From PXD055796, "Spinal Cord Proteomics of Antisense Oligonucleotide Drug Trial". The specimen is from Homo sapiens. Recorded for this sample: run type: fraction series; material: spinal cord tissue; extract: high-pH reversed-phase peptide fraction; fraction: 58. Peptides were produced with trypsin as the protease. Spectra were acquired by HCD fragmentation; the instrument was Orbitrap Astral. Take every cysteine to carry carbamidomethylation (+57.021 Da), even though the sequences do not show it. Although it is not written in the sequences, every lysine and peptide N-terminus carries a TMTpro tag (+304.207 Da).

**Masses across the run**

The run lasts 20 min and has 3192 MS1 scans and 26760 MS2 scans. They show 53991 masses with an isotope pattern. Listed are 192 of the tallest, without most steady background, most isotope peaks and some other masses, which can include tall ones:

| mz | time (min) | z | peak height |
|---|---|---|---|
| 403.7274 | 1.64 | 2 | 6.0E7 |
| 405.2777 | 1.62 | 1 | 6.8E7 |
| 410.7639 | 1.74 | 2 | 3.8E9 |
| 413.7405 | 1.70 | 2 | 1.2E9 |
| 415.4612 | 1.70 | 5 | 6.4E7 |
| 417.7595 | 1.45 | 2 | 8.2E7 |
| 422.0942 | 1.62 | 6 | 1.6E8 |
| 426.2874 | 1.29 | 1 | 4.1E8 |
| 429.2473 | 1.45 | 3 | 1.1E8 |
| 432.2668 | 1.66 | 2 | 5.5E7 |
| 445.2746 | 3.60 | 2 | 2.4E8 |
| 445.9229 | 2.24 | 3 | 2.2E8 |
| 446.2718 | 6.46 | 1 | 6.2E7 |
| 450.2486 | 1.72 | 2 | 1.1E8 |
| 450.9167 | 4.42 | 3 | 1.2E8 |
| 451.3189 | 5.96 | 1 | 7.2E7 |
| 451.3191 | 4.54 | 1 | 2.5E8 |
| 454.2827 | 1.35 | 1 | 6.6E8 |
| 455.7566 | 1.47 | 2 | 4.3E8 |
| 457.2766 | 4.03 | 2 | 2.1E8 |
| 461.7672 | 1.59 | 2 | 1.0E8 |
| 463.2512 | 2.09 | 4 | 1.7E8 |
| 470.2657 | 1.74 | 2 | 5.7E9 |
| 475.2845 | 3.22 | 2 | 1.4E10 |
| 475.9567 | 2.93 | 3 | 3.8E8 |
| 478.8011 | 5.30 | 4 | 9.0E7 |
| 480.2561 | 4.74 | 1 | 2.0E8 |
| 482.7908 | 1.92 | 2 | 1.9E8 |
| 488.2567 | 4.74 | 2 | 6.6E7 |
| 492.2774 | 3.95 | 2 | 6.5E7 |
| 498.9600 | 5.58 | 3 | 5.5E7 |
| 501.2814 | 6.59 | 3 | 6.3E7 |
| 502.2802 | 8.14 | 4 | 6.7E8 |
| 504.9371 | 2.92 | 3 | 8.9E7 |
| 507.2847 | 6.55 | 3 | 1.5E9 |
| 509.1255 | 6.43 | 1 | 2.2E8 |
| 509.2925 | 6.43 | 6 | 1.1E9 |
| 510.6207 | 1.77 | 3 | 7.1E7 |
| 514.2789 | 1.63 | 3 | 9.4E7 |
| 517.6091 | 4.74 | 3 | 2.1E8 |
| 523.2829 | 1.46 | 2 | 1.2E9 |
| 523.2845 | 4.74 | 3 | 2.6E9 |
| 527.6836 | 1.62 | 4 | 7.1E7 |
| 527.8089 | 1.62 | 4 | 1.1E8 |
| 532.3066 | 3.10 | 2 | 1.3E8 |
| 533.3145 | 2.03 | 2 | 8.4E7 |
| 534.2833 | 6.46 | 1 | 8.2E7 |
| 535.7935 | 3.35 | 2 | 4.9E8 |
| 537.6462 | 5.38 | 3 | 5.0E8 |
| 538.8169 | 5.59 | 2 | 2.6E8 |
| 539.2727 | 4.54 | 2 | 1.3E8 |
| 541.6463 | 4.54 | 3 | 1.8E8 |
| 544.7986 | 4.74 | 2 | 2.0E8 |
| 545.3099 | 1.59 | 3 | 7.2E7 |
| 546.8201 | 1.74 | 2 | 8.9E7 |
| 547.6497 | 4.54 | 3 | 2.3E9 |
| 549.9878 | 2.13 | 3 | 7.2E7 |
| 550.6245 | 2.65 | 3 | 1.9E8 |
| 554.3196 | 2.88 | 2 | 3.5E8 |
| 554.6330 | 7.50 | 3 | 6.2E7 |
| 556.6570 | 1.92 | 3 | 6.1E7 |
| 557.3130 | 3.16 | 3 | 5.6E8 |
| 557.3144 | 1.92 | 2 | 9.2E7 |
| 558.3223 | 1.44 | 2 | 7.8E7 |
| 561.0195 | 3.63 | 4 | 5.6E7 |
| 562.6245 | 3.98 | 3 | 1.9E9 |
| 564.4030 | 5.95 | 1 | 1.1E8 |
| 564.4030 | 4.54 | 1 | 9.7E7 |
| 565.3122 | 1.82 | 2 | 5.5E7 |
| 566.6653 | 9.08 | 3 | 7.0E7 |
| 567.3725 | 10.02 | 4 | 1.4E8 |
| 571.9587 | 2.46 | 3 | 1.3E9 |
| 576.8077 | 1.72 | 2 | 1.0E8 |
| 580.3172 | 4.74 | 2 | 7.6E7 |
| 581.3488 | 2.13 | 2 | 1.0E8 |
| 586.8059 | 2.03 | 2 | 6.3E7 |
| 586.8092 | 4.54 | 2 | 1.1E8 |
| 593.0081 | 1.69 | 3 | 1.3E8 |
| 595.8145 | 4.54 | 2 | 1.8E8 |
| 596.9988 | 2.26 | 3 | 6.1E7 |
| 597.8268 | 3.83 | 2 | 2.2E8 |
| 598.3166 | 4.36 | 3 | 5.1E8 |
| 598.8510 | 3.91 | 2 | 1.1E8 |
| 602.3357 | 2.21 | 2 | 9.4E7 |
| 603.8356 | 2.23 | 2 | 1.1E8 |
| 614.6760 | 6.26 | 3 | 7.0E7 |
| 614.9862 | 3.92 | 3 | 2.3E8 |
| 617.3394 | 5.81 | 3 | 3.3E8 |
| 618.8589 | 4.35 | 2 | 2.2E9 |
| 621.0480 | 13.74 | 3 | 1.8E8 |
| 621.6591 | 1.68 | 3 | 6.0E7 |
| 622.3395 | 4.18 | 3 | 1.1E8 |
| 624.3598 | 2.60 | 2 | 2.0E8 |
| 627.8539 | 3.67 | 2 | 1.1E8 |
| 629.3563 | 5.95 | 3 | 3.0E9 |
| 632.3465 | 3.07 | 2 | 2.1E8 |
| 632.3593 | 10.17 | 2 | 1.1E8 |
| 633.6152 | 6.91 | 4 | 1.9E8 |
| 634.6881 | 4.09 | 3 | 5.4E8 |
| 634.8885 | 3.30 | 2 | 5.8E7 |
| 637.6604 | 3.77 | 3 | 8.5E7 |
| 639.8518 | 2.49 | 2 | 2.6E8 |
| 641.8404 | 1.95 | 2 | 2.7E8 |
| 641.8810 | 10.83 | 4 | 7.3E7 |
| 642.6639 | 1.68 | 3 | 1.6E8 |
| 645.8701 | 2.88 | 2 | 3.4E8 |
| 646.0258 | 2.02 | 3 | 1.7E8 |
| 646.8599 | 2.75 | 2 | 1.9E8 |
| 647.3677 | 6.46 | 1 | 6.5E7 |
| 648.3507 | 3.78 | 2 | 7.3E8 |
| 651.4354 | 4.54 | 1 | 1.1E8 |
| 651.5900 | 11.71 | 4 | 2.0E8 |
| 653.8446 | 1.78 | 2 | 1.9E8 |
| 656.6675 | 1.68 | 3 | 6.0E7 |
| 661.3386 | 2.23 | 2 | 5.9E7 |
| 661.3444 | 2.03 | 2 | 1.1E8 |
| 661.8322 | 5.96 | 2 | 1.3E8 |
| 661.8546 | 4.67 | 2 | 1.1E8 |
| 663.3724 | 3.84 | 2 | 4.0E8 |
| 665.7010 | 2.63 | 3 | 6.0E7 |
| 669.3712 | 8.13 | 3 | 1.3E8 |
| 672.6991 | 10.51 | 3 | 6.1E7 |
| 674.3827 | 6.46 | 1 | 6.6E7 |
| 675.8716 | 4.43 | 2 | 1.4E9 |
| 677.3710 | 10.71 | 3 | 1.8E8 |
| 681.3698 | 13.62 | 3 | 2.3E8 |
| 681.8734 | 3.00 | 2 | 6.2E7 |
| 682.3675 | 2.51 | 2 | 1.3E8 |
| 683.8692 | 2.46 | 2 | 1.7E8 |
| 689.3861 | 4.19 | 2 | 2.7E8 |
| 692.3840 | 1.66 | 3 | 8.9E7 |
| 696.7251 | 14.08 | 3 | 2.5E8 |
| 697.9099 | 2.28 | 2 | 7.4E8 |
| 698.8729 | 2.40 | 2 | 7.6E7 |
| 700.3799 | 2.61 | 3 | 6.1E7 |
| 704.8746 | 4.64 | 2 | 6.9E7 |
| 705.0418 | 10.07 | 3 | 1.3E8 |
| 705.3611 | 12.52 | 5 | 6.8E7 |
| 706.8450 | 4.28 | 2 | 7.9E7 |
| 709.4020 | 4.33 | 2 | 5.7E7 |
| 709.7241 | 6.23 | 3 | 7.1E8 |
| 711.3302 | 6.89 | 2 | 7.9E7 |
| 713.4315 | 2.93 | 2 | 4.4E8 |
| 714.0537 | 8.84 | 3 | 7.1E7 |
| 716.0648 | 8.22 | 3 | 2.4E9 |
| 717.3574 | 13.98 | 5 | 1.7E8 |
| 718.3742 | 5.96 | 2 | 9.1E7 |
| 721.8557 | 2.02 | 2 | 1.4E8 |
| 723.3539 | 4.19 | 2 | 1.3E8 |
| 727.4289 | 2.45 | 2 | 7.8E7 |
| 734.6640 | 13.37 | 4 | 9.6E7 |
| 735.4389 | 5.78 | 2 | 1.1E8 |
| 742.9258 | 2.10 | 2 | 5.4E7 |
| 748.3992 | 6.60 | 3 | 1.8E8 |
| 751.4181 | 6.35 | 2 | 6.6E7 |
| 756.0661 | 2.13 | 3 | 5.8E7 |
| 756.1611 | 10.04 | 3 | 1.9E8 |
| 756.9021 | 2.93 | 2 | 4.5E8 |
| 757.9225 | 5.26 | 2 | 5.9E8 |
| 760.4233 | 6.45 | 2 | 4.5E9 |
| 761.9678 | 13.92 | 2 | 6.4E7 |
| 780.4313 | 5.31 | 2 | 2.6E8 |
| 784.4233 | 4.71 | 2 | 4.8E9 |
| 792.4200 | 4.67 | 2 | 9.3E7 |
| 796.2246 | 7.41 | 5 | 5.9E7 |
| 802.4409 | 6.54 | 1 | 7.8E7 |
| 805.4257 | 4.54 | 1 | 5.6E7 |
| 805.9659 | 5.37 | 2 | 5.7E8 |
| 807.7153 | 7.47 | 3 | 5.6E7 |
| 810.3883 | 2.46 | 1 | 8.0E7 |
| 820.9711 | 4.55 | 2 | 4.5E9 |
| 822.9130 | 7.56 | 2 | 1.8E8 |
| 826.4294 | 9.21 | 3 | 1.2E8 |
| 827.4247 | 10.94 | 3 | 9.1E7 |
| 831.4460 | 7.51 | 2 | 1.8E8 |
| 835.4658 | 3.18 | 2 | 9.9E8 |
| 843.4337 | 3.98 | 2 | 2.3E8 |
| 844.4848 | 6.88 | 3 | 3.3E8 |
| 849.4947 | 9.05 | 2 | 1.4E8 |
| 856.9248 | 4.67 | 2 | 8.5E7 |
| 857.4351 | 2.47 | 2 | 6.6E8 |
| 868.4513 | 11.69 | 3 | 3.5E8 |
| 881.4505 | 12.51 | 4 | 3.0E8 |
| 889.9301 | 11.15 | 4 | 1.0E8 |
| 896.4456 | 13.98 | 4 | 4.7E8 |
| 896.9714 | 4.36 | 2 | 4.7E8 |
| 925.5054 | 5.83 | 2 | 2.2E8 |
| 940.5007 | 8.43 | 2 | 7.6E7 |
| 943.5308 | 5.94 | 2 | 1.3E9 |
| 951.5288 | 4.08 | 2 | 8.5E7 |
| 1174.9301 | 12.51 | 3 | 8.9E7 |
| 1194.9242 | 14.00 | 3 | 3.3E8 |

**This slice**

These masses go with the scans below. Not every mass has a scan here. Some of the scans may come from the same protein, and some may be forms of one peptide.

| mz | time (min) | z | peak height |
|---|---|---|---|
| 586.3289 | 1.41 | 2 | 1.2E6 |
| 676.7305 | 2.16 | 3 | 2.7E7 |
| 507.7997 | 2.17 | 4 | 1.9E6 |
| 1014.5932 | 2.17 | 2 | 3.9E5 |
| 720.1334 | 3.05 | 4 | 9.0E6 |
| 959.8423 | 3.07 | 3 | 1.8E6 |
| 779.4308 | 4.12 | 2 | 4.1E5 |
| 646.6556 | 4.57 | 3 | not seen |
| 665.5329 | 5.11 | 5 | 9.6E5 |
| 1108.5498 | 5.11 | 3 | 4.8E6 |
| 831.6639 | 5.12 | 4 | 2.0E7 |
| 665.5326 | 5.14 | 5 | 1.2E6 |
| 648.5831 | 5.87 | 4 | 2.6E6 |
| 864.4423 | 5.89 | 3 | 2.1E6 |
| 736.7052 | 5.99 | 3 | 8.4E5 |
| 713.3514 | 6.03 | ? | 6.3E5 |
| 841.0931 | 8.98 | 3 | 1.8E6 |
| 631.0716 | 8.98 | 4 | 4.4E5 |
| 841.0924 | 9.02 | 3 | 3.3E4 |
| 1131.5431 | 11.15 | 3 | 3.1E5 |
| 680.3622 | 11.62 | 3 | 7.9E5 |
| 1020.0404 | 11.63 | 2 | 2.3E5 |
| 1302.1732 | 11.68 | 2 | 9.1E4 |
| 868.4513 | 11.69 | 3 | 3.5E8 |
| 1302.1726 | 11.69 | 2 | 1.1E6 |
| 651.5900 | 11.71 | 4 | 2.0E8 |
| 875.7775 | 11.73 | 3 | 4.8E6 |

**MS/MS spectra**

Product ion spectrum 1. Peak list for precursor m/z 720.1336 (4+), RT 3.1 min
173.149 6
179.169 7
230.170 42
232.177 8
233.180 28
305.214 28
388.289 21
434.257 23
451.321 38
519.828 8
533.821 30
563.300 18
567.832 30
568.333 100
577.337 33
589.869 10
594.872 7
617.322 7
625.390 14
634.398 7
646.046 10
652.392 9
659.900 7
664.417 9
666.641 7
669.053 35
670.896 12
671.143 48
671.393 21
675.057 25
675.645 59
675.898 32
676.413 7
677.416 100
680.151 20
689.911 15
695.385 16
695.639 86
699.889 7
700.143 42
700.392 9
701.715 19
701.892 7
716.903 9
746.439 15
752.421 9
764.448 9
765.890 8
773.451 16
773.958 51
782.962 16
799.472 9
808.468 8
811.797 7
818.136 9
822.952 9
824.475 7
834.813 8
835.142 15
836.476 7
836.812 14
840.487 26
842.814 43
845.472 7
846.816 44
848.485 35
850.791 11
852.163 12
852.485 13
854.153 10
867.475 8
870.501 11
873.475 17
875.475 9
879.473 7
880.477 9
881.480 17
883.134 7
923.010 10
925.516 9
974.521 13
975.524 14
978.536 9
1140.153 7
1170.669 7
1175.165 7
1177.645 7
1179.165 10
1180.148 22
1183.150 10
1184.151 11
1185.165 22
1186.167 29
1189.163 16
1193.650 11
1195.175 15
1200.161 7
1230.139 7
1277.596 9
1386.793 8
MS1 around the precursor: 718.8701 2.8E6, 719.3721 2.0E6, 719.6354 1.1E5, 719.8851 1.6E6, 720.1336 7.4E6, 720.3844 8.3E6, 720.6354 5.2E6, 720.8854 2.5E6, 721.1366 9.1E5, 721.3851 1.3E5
Annotated peaks: y1+ +K 451.321, y3+ +PE 677.416, y9++ 822.952, b1+ +E 434.257, b2+ +E 563.300, b4++ +AK 533.821, b5++ +S[+79.9663] 617.322, b8++ +PAE 765.890, y4-H3PO4+ 746.439, y5-H3PO4++ 589.869, y6-H3PO4++ 625.390, y7-H3PO4++ 689.911, y9-H3PO4++ 773.958, b5-H3PO4++ 568.333, b8-H3PO4++ 716.903, b9-H3PO4++ 752.421, prec-H3PO4++++ 695.639, tag ion 305.214
Shortlist:
1. EEAKS[+79.9663]PAEAKS[+79.9663]PEK (confidence 99%)

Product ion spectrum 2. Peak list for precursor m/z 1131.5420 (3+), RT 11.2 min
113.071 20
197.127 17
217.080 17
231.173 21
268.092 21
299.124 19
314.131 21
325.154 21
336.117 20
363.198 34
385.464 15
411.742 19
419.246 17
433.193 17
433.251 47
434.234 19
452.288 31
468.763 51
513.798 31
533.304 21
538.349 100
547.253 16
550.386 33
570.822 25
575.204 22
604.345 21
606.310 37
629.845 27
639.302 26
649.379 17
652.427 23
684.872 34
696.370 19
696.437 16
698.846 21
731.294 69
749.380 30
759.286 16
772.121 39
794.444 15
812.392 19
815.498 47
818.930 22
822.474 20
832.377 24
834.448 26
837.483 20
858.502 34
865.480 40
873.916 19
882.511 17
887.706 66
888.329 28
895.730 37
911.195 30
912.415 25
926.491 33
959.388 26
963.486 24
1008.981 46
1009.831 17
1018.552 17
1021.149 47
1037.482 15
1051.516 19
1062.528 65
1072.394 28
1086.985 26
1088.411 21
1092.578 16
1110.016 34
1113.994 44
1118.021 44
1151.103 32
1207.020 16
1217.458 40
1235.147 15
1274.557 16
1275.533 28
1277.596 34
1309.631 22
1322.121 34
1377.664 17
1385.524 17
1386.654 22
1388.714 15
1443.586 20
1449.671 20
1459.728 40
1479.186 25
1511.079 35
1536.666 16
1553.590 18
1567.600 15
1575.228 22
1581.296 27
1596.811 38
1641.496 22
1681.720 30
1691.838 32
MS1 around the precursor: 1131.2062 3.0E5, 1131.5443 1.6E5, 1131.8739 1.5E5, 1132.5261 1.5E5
Annotated peaks: y3+ +TSR 363.198, y4+ +A 434.234, y5+ +V 533.304, y6+ +A 604.345, y8+ +MV 834.448, y10+ +GC 1051.516, y12+ +PE 1277.596, y12++ 639.302, y14+ +N[+0.9840]G 1449.671, y15+ +S 1536.666, b1+ +F 452.288, b27++ 1479.186, b9-NH3+ 1092.578, b14-NH3++ 812.392
Shortlist:
1. FRGAGAASSTDSLDTLSN[+0.9840]GPEGCMVAVATSR isolated at M+2 (confidence 65%)

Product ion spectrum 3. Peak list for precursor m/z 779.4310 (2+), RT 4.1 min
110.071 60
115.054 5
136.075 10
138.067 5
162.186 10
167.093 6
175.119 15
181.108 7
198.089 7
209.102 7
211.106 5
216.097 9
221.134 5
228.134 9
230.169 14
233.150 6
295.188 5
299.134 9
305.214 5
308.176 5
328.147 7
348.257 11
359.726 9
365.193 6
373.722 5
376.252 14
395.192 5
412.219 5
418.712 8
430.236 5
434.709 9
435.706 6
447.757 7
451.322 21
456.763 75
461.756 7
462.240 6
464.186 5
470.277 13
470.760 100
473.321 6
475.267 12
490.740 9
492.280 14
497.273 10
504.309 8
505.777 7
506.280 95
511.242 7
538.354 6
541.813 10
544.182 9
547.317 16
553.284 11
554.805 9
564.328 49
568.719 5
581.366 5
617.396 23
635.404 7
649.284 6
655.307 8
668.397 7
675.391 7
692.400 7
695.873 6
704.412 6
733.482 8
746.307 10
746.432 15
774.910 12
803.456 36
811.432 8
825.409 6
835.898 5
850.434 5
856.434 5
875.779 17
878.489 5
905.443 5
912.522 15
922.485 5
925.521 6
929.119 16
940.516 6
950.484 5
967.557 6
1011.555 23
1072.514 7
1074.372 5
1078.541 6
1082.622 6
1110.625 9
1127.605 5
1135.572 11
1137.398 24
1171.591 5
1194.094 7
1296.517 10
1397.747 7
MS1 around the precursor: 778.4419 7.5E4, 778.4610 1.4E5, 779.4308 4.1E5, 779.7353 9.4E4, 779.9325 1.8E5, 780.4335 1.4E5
Annotated peaks: y2+ +TL 233.150, b1+ +A 376.252, b2+ +Q 504.309, b3+ +L 617.396, b4+ +E 746.432, b5+ +G 803.456, b6+ +H 940.516, b6++ 470.760, b7+ +A 1011.555, b7++ 506.280, b8+ +V 1110.625, b6-H2O++ 461.756, b7-H2O++ 497.273, a1+ 348.257, a6+ 912.522, a8+ 1082.622, internal-GHAV 365.193, Imm-H 110.071, tag ion 305.214
Shortlist:
1. AQLEGHAVQSTL (confidence 99%)

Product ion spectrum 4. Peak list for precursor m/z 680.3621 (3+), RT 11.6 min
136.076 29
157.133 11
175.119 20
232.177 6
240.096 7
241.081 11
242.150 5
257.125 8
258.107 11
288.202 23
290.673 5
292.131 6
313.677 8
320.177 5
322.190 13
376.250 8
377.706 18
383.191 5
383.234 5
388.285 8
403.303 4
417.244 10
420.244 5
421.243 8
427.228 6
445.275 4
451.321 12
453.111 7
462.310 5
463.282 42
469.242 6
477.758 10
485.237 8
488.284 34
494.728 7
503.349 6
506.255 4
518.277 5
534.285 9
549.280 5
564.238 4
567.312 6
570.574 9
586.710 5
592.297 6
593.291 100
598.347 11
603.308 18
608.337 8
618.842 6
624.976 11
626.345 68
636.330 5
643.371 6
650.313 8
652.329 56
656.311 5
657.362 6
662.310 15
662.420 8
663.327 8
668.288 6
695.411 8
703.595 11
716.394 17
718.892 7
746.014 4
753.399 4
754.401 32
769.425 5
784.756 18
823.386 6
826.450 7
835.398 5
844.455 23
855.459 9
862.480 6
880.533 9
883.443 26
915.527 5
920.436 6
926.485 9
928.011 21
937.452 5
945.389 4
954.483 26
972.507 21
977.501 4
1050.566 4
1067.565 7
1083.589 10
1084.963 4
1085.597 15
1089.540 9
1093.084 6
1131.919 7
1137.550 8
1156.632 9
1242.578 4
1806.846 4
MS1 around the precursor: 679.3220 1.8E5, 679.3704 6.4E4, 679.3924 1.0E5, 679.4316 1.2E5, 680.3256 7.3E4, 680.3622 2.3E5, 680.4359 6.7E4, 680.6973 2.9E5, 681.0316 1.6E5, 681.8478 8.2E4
Annotated peaks: y1+ +R 175.119, y2+ +L 288.202, y3+ +E 417.244, y4+ +A 488.284, y5+ +D 603.308, y6+ +L 716.394, y7+ +Q 844.455, y8+ +Q 972.507, y9+ +I 1085.597, y10+ +A 1156.632, b1+ +A 376.250, b2+ +S 463.282, b3+ +Y 626.345, b4+ +Q 754.401, b5+ +E 883.443, b6+ +A 954.483, b7+ +I 1067.565, y7-H2O+ 826.450, y8-H2O++ 477.758, b2-H2O+ 445.275, b3-H2O+ 608.337, b6-NH3+ 937.452, a3+ 598.347, a6+ 926.485, internal-QE-H2O 240.096, internal-IQ 242.150, internal-QQ 257.125, internal-QE 258.107, internal-YQ 292.131, internal-QQLD 485.237, Imm-Y 136.076
Shortlist:
1. ASYQEAIQQLDAELR (confidence 99%)

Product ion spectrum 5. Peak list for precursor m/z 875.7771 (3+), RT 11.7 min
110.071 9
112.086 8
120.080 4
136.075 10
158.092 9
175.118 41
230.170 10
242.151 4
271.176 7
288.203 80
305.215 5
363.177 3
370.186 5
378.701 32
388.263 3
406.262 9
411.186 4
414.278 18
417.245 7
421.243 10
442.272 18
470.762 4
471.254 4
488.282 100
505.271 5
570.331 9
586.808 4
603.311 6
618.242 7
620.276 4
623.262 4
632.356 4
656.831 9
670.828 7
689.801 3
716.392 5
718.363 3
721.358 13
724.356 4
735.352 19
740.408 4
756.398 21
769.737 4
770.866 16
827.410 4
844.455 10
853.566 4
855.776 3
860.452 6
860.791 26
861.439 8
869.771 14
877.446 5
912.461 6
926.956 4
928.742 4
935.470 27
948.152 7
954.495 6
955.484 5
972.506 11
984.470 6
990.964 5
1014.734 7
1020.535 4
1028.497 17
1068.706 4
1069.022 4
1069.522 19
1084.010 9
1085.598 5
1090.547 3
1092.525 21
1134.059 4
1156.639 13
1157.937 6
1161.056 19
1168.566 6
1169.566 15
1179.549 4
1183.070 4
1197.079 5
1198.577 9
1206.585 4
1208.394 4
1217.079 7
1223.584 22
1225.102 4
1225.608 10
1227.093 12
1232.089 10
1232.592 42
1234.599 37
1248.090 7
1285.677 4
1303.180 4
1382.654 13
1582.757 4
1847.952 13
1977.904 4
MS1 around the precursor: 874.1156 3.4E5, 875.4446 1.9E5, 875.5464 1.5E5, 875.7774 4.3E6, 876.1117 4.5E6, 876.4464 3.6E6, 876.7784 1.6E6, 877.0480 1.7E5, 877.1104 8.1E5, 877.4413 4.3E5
Annotated peaks: -
Shortlist: not identified

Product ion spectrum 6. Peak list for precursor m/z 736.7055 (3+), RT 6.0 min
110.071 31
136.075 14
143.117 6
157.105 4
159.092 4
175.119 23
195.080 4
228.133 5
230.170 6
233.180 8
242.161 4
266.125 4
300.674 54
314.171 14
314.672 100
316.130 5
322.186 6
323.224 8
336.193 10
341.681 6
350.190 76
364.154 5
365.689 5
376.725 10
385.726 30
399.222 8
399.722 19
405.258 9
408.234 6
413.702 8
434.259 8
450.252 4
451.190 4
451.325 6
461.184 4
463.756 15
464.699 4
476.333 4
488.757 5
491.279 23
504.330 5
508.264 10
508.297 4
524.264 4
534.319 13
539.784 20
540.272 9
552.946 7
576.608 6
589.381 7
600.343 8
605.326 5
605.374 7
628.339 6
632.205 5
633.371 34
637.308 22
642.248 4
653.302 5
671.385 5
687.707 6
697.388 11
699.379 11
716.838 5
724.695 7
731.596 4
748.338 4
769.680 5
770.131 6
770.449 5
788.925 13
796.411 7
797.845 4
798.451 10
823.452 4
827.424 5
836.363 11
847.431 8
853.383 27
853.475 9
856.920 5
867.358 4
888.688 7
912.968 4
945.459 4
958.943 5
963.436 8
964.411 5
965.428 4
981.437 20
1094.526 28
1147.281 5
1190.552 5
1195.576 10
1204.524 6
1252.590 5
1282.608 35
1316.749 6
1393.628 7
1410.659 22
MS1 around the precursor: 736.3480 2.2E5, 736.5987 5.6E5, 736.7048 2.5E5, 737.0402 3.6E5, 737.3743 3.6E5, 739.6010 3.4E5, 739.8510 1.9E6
Annotated peaks: y1+ +R 175.119, y2+ +F 322.186, y3+ +W 508.264, y4+ +E 637.308, y6+ +SE 853.383, y7+ +Q 981.437, y8+ +L 1094.526, y9+ +T 1195.576, y10+ +S 1282.608, y11+ +Q 1410.659, b1+ +E 434.259, b2+ +G 491.279, b3+ +H 628.339, b3++ 314.672, b4+ +A 699.379, b4++ 350.190, b5+ +V 798.451, b5++ 399.722, b6++ +Q 463.756, y5-H2O+ 748.338, y6-NH3+ 836.363, y7-H2O+ 963.436, y7-NH3+ 964.411, y11-NH3+ 1393.628, b9-H2O++ 605.326, a3+ 600.343, a5+ 770.449, internal-VQ 228.133, internal-GHA 266.125, internal-EW 316.130, Imm-H 110.071, Imm-W 159.092
Shortlist:
1. EGHAVQSTLQSEEWFR (confidence 99%)

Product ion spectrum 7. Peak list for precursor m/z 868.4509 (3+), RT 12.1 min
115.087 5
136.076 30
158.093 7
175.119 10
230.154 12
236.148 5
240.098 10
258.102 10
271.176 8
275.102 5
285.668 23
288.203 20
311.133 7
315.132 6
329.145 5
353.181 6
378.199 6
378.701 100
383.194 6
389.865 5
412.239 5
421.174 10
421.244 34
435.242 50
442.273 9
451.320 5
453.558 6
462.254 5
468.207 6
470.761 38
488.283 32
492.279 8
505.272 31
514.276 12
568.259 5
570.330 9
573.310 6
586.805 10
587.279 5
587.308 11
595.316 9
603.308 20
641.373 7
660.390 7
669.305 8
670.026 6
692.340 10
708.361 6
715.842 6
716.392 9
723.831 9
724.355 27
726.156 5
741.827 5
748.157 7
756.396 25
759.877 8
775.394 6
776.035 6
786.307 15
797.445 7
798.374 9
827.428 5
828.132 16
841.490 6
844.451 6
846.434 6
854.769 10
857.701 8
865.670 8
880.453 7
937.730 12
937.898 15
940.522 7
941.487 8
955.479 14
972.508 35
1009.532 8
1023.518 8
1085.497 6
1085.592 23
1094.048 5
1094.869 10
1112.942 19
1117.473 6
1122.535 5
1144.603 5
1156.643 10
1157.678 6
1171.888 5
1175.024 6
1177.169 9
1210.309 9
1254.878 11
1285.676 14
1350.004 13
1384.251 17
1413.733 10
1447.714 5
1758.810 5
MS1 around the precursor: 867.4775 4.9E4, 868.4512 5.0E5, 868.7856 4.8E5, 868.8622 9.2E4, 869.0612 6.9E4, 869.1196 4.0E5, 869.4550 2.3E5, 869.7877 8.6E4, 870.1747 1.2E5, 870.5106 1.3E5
Against scan 4, the neutral mass is about 564.27 Da heavier. Recurring here: scan 4's y2+, y4+, y5+, y6+, y7+, y8+, y9+ and y10+. Moved by the same mass: scan 4's b1+ to 940.522 (b6+ here), b5+ to 1447.714 (b10+ here).
Annotated peaks: y1+ +R 175.119, y2+ +L 288.203, y4+ +AE 488.283, y5+ +D 603.308, y6+ +L 716.392, y7+ +Q 844.451, y8+ +Q 972.508, y9+ +I 1085.592, y10+ +A 1156.643, y11+ +E 1285.676, y12+ +Q 1413.733, b1+ +H 442.273, b2+ +Q 570.330, b2++ 285.668, b3+ +A 641.373, b4+ +D 756.396, b4++ 378.701, b5++ +I 435.242, b6+ +A 940.522, b6++ 470.761, b7++ +S 514.276, b10+ +YQE 1447.714, b10++ 724.355, b11++ +A 759.877, b13++ +IQ 880.453, b17++ 1094.048, y1-NH3+ 158.093, y2-NH3+ 271.176, y7-NH3+ 827.428, y8-NH3+ 955.479, b6-NH3++ 462.254, b7-H2O+ 1009.532, b7-H2O++ 505.272, b8-H2O++ 586.805, b10-NH3++ 715.842, internal-QEA-H2O 311.133, internal-QAD 315.132, internal-QEA 329.145, internal-YQE 421.174, Imm-Y 136.076, b8-H2O++ isotope 587.308
Shortlist:
1. HQADIASYQEAIQQLDAELR (confidence 99%)

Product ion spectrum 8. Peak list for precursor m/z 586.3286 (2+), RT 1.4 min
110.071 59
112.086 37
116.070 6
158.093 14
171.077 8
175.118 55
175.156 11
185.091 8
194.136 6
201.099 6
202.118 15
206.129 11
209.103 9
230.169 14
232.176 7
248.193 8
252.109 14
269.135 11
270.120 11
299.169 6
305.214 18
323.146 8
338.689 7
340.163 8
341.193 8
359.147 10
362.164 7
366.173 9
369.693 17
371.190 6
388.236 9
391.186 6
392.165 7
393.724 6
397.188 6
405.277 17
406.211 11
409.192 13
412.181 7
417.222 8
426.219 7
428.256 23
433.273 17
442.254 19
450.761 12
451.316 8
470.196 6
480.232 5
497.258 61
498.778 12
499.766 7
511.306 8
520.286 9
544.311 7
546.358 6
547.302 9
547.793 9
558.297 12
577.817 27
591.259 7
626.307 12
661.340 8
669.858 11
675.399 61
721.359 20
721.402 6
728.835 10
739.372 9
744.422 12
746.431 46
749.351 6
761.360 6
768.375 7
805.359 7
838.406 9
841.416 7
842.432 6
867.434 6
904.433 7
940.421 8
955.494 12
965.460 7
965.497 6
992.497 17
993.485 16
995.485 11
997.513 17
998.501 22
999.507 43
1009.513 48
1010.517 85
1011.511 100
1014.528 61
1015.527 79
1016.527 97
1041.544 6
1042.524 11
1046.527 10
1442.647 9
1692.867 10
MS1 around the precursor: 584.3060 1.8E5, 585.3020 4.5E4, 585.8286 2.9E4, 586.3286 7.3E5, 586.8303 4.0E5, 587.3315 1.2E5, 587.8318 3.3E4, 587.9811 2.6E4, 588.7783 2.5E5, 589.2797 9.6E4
Annotated peaks: y1+ +R 175.118, y3+ +HN 426.219, y4+ +A 497.258, y5+ +E 626.307, y6+ +L 739.372, b1+ +Q 433.273, b2+ +L 546.358, b3+ +E 675.399, b4+ +A 746.431, b5++ +H 442.254, y1-NH3+ 158.093, y3-NH3+ 409.192, y4-NH3+ 480.232, a1+ 405.277, prec-NH3++ 577.817, internal-AHN 323.146, Imm-H 110.071, Imm-R-NH3 112.086, tag ion 305.214
Shortlist:
1. QLEAHNR (confidence 99%)

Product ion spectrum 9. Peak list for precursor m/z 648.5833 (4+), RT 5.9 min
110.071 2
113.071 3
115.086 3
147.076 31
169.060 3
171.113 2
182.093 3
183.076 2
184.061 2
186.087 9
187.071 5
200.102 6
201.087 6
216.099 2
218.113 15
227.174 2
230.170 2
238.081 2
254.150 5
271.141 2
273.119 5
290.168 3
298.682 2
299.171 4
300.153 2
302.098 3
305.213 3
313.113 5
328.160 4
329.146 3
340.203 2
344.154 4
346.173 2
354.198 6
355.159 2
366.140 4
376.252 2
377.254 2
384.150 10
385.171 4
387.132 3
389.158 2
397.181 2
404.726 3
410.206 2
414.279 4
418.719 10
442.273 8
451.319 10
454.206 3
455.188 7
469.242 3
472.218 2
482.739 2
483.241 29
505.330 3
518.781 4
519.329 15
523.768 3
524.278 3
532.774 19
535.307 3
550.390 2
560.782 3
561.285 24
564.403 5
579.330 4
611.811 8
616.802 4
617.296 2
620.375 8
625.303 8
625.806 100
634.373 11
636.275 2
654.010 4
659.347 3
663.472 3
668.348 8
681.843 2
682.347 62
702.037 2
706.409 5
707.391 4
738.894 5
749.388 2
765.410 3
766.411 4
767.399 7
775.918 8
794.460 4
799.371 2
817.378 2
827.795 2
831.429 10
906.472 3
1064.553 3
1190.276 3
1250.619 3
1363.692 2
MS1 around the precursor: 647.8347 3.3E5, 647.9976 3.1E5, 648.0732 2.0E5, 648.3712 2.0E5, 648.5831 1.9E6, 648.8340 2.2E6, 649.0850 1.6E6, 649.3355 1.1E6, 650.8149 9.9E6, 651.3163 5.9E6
Annotated peaks: y1+ +Q 147.076, y2+ +A 218.113, y3+ +Q 346.173, y9+ 817.378, b1+ +H 442.273, b2+ +H 579.330, b2++ 290.168, b3+ +Q 707.391, b3++ 354.198, b4++ +E 418.719, b5++ +E 483.241, b6+ +V 1064.553, b6++ 532.774, b7++ +G 561.285, b8+ +E 1250.619, b8++ 625.806, b9+ +L 1363.692, b9++ 682.347, b10++ +L 738.894, b11++ +G 767.399, b12++ +Q 831.429, b15+++ +IQG 654.010, b17+++ +SG 702.037, b19+++ +AA 749.388, y2-H2O+ 200.102, y2-NH3+ 201.087, y3-H2O+ 328.160, y3-NH3+ 329.146, y9-H2O+ 799.371, b4-NH3++ 410.206, b6-H2O++ 523.768, b8-H2O++ 616.802, b8-NH3++ 617.296, a1+ 414.279, internal-GE-H2O 169.060, internal-LG 171.113, internal-GQ 186.087, internal-GE 187.071, internal-SGA 216.099, internal-LL 227.174, internal-AAQ 271.141, internal-QGS 273.119, internal-LGQ 299.171, internal-GEL 300.153, Imm-H 110.071, tag ion 305.213
Shortlist:
1. HHQEEVGELLGQIQGSGAAQAQ (confidence 99%)

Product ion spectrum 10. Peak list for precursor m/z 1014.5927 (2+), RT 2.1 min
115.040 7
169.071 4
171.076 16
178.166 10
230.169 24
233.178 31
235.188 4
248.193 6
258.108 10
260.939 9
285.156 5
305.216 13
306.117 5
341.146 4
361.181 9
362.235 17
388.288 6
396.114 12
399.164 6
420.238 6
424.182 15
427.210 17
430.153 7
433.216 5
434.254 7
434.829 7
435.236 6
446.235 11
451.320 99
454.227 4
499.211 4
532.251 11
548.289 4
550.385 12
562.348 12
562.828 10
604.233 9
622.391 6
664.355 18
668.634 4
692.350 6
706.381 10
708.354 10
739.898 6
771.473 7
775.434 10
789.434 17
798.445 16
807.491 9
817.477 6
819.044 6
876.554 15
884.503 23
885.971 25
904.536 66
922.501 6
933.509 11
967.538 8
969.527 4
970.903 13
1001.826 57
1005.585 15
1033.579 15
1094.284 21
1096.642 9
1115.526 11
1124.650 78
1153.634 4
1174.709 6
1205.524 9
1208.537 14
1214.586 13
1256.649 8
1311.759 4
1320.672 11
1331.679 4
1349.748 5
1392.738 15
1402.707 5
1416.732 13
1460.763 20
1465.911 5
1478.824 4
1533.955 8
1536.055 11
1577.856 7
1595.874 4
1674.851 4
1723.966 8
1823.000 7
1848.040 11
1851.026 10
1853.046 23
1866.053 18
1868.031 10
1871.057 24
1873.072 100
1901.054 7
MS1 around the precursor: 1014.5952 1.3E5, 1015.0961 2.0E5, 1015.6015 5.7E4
Annotated peaks: y1+ +K 451.320, y2+ +V 550.385, y4+ +QE 807.491, y5+ +P 904.536, y7+ +EK 1465.911, b1+ +E 434.254, b3+ +EE 692.350, b4+ +K 1124.650, b4++ 562.828, b6+ +PQ 1349.748, b7+ +E 1478.824, b7++ 739.898, b8+ +V 1577.856, b8++ 789.434, b7-H2O+ 1460.763, a3+ 664.355, a4+ 1096.642, prec-H2O++ 1005.585, internal-PQEV 454.227, tag ion 305.216
Shortlist:
1. EEEKPQEVK (confidence 99%)

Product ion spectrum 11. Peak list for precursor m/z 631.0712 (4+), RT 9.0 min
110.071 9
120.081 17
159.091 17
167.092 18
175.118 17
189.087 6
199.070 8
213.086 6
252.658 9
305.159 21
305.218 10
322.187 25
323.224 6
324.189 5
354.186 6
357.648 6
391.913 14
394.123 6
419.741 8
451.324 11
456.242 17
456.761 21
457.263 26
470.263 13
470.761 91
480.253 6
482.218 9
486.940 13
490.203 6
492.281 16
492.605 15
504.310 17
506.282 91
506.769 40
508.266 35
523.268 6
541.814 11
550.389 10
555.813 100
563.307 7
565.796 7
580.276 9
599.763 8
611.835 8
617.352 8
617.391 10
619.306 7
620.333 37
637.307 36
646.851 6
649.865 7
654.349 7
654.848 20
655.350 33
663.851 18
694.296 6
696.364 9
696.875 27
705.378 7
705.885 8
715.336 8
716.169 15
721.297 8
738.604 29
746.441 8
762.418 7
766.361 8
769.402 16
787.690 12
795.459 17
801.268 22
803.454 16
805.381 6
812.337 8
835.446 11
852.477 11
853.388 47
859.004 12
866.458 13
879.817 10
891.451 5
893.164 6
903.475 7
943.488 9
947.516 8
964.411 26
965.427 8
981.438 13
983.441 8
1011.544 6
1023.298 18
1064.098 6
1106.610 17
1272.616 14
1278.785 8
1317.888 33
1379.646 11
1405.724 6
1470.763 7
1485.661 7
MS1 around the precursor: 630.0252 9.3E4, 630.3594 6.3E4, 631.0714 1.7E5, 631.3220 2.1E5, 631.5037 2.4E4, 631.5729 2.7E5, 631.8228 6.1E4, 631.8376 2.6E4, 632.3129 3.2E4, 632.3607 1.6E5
Against scan 6, the neutral mass is about 313.16 Da heavier. Recurring here: that scan's y1+, y2+, y3+, y4+, y6+ and y7+. Shifted by that mass, divided by the ion's charge: that scan's b6++ to 620.333 (b9++ here).
Annotated peaks: y1+ +R 175.118, y2+ +F 322.187, y3+ +W 508.266, y4+ +E 637.307, y6+ +SE 853.388, y7+ +Q 981.438, b2+ +AQ 504.310, b3+ +L 617.391, b4+ +E 746.441, b5+ +G 803.454, b6++ +H 470.761, b7+ +A 1011.544, b7++ 506.282, b8++ +V 555.813, b9++ +Q[+0.9840] 620.333, b10++ +S 663.851, y2-NH3+ 305.159, y7-NH3+ 964.411, y7-H2O++ 482.218, b10-H2O++ 654.848, internal-ST 189.087, Imm-H 110.071, Imm-F 120.081, Imm-W 159.091
Shortlist:
1. AQLEGHAVQ[+0.9840]STLQSEEWFR (confidence 99%)

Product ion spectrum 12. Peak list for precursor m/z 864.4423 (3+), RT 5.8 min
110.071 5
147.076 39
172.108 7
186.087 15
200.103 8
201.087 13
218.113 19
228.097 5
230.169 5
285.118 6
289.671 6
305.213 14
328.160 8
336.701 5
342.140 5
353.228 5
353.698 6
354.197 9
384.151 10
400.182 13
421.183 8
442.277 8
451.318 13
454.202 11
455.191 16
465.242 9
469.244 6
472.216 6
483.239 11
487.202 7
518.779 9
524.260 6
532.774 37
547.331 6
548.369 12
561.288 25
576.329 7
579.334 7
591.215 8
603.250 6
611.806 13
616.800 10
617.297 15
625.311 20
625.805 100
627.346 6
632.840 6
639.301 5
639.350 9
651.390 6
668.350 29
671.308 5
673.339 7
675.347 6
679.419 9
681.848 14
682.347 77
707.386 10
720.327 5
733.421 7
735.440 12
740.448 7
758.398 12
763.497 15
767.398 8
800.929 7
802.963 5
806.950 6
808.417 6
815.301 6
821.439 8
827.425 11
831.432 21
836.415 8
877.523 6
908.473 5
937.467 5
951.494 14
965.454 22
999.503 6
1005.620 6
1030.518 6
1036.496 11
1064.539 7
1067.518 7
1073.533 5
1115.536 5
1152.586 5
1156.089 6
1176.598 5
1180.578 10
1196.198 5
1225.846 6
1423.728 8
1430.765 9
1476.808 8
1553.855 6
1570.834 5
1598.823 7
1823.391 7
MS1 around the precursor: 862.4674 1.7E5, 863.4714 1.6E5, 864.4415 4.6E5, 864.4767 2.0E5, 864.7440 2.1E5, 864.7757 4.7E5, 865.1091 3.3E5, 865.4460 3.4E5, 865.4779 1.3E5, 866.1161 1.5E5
Same neutral mass as scan 9, in a different charge state and at about the same time. Recurring here: that scan's b6++, b7++, b8++, b9++, b11++, b12++, y1+ and y2+.
Annotated peaks: y1+ +Q 147.076, y2+ +A 218.113, y12+ 1115.536, b1+ +H 442.277, b2+ +H 579.334, b3+ +Q 707.386, b3++ 354.197, b5++ +EE 483.239, b6+ +V 1064.539, b6++ 532.774, b7++ +G 561.288, b8++ +E 625.805, b9++ +L 682.347, b11++ +LG 767.398, b12++ +Q 831.432, y2-H2O+ 200.103, y2-NH3+ 201.087, y3-H2O+ 328.160, y4-NH3+ 400.182, y8-H2O+ 671.308, b6-NH3++ 524.260, b8-H2O++ 616.800, b8-NH3++ 617.297, b9-H2O++ 673.339, b11-H2O++ 758.398, internal-GQ 186.087, Imm-H 110.071, tag ion 305.213
Shortlist:
1. HHQEEVGELLGQIQGSGAAQAQ (confidence 99%)

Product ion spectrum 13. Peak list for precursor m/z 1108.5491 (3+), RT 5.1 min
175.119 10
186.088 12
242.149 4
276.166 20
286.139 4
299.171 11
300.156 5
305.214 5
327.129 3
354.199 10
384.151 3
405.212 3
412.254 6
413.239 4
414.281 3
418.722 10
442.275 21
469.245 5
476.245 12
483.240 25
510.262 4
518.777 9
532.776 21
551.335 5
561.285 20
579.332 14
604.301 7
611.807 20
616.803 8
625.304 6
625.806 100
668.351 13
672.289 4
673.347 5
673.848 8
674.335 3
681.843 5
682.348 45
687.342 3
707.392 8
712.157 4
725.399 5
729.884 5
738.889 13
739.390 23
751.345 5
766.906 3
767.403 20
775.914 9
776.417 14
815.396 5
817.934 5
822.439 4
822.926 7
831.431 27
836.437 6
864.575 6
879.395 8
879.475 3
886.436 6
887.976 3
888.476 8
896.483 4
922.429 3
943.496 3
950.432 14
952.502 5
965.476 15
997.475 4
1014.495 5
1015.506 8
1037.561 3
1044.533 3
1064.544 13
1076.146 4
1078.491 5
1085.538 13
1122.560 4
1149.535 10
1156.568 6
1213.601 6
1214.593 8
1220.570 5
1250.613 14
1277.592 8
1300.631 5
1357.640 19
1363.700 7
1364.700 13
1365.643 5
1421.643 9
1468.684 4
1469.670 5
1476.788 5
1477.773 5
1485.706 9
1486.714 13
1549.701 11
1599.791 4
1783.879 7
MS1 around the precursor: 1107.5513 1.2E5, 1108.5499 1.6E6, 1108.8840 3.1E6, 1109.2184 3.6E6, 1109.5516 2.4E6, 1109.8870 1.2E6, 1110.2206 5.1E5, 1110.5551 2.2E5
Relative to scan 12, this peptide measures about 732.32 Da heavier. Shared peaks include scan 12's b5++, b6+, b6++, b7++, b8++, b9++, b11++ and b12++. Moved by the same mass: scan 12's y1+ to 879.395 (y7+ here), y2+ to 950.432 (y8+ here).
Annotated peaks: y1+ +R 175.119, y2+ +T 276.166, y3+ +E 405.212, y4+ +A 476.245, y5+ +Q 604.301, y6+ +M[+15.9949] 751.345, y7+ +Q 879.395, y8+ +A 950.432, y9+ +Q 1078.491, y10+ +A 1149.535, y11+ +A 1220.570, y12+ +G 1277.592, y14+ +GS 1421.643, y15+ +Q 1549.701, b1+ +H 442.275, b2+ +H 579.332, b3+ +Q 707.392, b3++ 354.199, b4+ +E 836.437, b4++ 418.722, b5+ +E 965.476, b5++ 483.240, b6+ +V 1064.544, b6++ 532.776, b7++ +G 561.285, b8+ +E 1250.613, b8++ 625.806, b9+ +L 1363.700, b9++ 682.348, b10+ +L 1476.788, b10++ 738.889, b11++ +G 767.403, b12++ +Q 831.431, b13++ +I 887.976, y6-CH4SO+ 687.342, y7-CH4SO+ 815.396, y8-CH4SO+ 886.436, y9-CH4SO+ 1014.495, y10-CH4SO+ 1085.538, y11-CH4SO+ 1156.568, y14-CH4SO+ 1357.640, y15-CH4SO+ 1485.706, y18-CH4SO+ 1783.879, y25-NH3++ 1300.631, b8-H2O++ 616.803, b9-H2O++ 673.347, b10-H2O++ 729.884, b12-H2O++ 822.439, b12-NH3++ 822.926, b13-NH3++ 879.475, b14-NH3++ 943.496, b16-NH3++ 1015.506, b21-NH3++ 1214.593, a1+ 414.281, a2+ 551.335, internal-GQ 186.088, internal-QI 242.149, internal-EVG 286.139, internal-LGQ 299.171, internal-GEL 300.156, internal-LLGQ 412.254, internal-GELL 413.239, tag ion 305.214, b9-H2O++ isotope 673.848, b10++ isotope 739.390, y15-CH4SO+ isotope 1486.714
Shortlist:
1. HHQEEVGELLGQIQGSGAAQAQM[+15.9949]QAETR (confidence 99%)

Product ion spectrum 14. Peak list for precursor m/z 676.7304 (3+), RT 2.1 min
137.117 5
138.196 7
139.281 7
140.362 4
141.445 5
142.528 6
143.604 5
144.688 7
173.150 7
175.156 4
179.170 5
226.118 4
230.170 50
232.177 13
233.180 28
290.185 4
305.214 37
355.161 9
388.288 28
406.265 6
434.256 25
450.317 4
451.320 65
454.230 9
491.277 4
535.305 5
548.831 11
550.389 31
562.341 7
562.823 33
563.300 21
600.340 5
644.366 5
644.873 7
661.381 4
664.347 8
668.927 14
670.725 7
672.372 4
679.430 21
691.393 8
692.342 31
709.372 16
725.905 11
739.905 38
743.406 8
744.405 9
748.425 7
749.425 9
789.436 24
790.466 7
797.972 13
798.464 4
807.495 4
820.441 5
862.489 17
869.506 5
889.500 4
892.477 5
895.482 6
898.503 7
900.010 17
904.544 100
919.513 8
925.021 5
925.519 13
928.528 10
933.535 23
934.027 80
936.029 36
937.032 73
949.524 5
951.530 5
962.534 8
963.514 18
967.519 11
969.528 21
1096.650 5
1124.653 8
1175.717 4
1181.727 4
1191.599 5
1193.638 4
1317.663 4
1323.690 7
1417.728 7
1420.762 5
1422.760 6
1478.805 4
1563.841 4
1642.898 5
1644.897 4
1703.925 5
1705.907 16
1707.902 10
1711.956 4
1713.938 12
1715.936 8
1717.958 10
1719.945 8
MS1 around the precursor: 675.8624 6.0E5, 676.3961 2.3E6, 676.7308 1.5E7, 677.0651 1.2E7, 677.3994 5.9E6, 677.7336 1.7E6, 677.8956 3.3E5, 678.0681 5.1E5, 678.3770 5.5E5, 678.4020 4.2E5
The same neutral mass as scan 10, at another charge and at about the same time. The peaks in common include that scan's b4++, b7+, b7++, b8++, y1+, y2+, y4+ and y5+.
Annotated peaks: y1+ +K 451.320, y2+ +V 550.389, y3+ +E 679.430, y4+ +Q 807.495, y5+ +P 904.544, y6++ +K 668.927, y8++ +EE 797.972, b1+ +E 434.256, b2+ +E 563.300, b3+ +E 692.342, b4+ +K 1124.653, b4++ 562.823, b7+ +PQE 1478.805, b7++ 739.905, b8++ +V 789.436, y4-NH3+ 790.466, a1+ 406.265, a2+ 535.305, a3+ 664.347, a4+ 1096.650, prec-H2O+++ 670.725, internal-PQE 355.161, internal-PQEV 454.230, internal-EEK 691.393, tag ion 305.214
Shortlist:
1. EEEKPQEVK (confidence 99%)

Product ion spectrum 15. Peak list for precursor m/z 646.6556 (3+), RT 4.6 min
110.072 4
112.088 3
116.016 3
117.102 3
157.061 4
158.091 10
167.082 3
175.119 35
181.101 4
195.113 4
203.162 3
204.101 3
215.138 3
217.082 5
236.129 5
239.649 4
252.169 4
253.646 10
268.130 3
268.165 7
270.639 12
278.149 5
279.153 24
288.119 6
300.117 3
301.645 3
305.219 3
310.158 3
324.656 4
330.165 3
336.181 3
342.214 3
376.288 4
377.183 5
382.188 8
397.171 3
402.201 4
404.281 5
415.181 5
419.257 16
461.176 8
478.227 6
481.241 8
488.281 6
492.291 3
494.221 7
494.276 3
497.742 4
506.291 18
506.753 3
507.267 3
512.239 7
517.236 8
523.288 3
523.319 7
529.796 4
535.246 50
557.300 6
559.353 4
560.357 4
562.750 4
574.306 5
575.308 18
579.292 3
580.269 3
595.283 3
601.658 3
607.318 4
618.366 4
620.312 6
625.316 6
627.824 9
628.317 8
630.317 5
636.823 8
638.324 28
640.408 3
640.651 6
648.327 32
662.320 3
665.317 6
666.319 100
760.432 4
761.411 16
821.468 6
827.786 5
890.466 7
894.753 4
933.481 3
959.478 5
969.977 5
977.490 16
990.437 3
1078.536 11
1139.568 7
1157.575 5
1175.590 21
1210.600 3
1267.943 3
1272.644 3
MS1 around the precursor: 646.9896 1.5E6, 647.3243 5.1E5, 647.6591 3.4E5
Annotated peaks: y1+ +R 175.119, y3+ +SD 377.183, y4+ +T 478.227, y5+ +G 535.246, y5++ 268.130, y6+ +L 648.327, y7+ +L 761.411, y8+ +E 890.466, y9+ +S 977.490, y10+ +T 1078.536, y11+ +P 1175.590, y12+ +P 1272.644, y12++ 636.823, b1+ +N 419.257, b2+ +S 506.291, b3+ +C 666.319, y1-NH3+ 158.091, y5-H2O+ 517.236, y6-H2O+ 630.317, y9-H2O+ 959.478, y11-H2O+ 1157.575, y11-H2O++ 579.292, y12-H2O++ 627.824, y12-NH3++ 628.317, b2-H2O+ 488.281, a3+ 638.324, prec-H2O+++ 640.651, internal-PP 195.113, internal-SE 217.082, internal-SEL 330.165, internal-PTSE 415.181, internal-PPTSEL 625.316, Imm-R-NH3 112.088
Shortlist:
1. NSCPPTSELLGTSDR (confidence 99%)

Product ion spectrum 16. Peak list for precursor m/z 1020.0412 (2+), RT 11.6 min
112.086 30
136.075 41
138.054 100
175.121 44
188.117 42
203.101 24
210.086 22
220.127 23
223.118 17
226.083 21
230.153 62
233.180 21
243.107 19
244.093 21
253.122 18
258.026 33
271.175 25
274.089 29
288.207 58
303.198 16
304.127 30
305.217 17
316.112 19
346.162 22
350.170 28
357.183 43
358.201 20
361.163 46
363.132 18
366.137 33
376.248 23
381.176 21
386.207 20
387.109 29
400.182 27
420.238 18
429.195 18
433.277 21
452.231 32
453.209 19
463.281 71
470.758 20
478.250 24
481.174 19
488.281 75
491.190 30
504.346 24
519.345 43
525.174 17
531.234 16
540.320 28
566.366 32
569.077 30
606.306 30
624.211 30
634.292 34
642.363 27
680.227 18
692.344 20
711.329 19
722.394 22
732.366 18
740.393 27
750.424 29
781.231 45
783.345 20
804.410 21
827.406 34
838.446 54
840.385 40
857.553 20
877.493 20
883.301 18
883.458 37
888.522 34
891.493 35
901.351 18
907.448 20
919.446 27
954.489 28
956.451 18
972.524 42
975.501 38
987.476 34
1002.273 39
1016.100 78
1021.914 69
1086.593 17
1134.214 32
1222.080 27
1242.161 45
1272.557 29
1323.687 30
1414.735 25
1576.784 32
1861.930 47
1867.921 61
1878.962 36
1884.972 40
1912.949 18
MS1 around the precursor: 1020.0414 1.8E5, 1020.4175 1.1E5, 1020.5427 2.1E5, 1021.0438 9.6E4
Same neutral mass as scan 4, at another charge and at about the same time. Shared peaks include scan 4's b1+, b2+, b5+, b6+, y1+, y2+, y4+ and y8+.
Annotated peaks: y1+ +R 175.121, y2+ +L 288.207, y4+ +AE 488.281, y8+ 972.524, y13+ 1576.784, b1+ +A 376.248, b2+ +S 463.281, b5+ +YQE 883.458, b6+ +A 954.489, b9+ +IQQ 1323.687, y2-NH3+ 271.175, y8-NH3++ 478.250, Imm-R-NH3 112.086, Imm-Y 136.075, tag ion 305.217
Shortlist:
1. ASYQEAIQQLDAELR (confidence 99%)

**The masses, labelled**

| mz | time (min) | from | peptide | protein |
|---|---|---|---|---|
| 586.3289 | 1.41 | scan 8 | QLEAHNR | NEFH |
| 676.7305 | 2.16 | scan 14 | EEEKPQEVK | NEFH |
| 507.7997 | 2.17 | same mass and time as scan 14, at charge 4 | EEEKPQEVK | NEFH |
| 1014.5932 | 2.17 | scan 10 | EEEKPQEVK | NEFH |
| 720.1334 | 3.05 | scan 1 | EEAKS[+79.9663]PAEAKS[+79.9663]PEK | NEFH |
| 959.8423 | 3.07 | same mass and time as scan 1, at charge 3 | EEAKS[+79.9663]PAEAKS[+79.9663]PEK | NEFH |
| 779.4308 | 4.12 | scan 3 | AQLEGHAVQSTL | NEFH |
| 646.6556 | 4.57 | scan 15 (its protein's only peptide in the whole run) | NSCPPTSELLGTSDR | GPX3 (rests on one peptide) |
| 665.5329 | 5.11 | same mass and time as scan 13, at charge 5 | HHQEEVGELLGQIQGSGAAQAQM[+15.9949]QAETR | NEFH |
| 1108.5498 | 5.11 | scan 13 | HHQEEVGELLGQIQGSGAAQAQM[+15.9949]QAETR | NEFH |
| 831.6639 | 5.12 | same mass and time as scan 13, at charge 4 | HHQEEVGELLGQIQGSGAAQAQM[+15.9949]QAETR | NEFH |
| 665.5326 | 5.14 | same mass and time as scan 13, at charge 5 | HHQEEVGELLGQIQGSGAAQAQM[+15.9949]QAETR | NEFH |
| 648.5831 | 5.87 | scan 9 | HHQEEVGELLGQIQGSGAAQAQ | NEFH |
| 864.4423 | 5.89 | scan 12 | HHQEEVGELLGQIQGSGAAQAQ | NEFH |
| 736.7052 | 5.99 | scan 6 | EGHAVQSTLQSEEWFR | NEFH |
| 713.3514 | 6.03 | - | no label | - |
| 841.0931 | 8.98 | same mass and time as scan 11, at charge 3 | AQLEGHAVQ[+0.9840]STLQSEEWFR | NEFH |
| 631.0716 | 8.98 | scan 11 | AQLEGHAVQ[+0.9840]STLQSEEWFR | NEFH |
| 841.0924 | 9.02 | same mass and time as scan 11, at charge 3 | AQLEGHAVQ[+0.9840]STLQSEEWFR | NEFH |
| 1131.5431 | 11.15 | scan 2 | FRGAGAASSTDSLDTLSN[+0.9840]GPEGCMVAVATSR isolated at M+2 (uncertain) | NEFH, if the peptide is right |
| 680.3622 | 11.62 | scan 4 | ASYQEAIQQLDAELR | NEFH |
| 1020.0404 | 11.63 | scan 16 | ASYQEAIQQLDAELR | NEFH |
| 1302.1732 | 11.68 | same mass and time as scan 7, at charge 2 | HQADIASYQEAIQQLDAELR | NEFH |
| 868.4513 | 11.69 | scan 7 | HQADIASYQEAIQQLDAELR | NEFH |
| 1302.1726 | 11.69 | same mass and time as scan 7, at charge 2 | HQADIASYQEAIQQLDAELR | NEFH |
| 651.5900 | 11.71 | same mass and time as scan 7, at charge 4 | HQADIASYQEAIQQLDAELR | NEFH |
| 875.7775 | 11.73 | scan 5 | no label | - |

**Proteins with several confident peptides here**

- Scans 1, 3, 4, 6, 7, 8, 9, 10, 11, 12, 13, 14 and 16: 10 peptides of Neurofilament heavy polypeptide (NEFH, P12036). These scans cover residues 117-123, 233-260, 276-294, 353-372, 522-535 and 826-834 of its 1020 residues. Scan 2 may belong here too.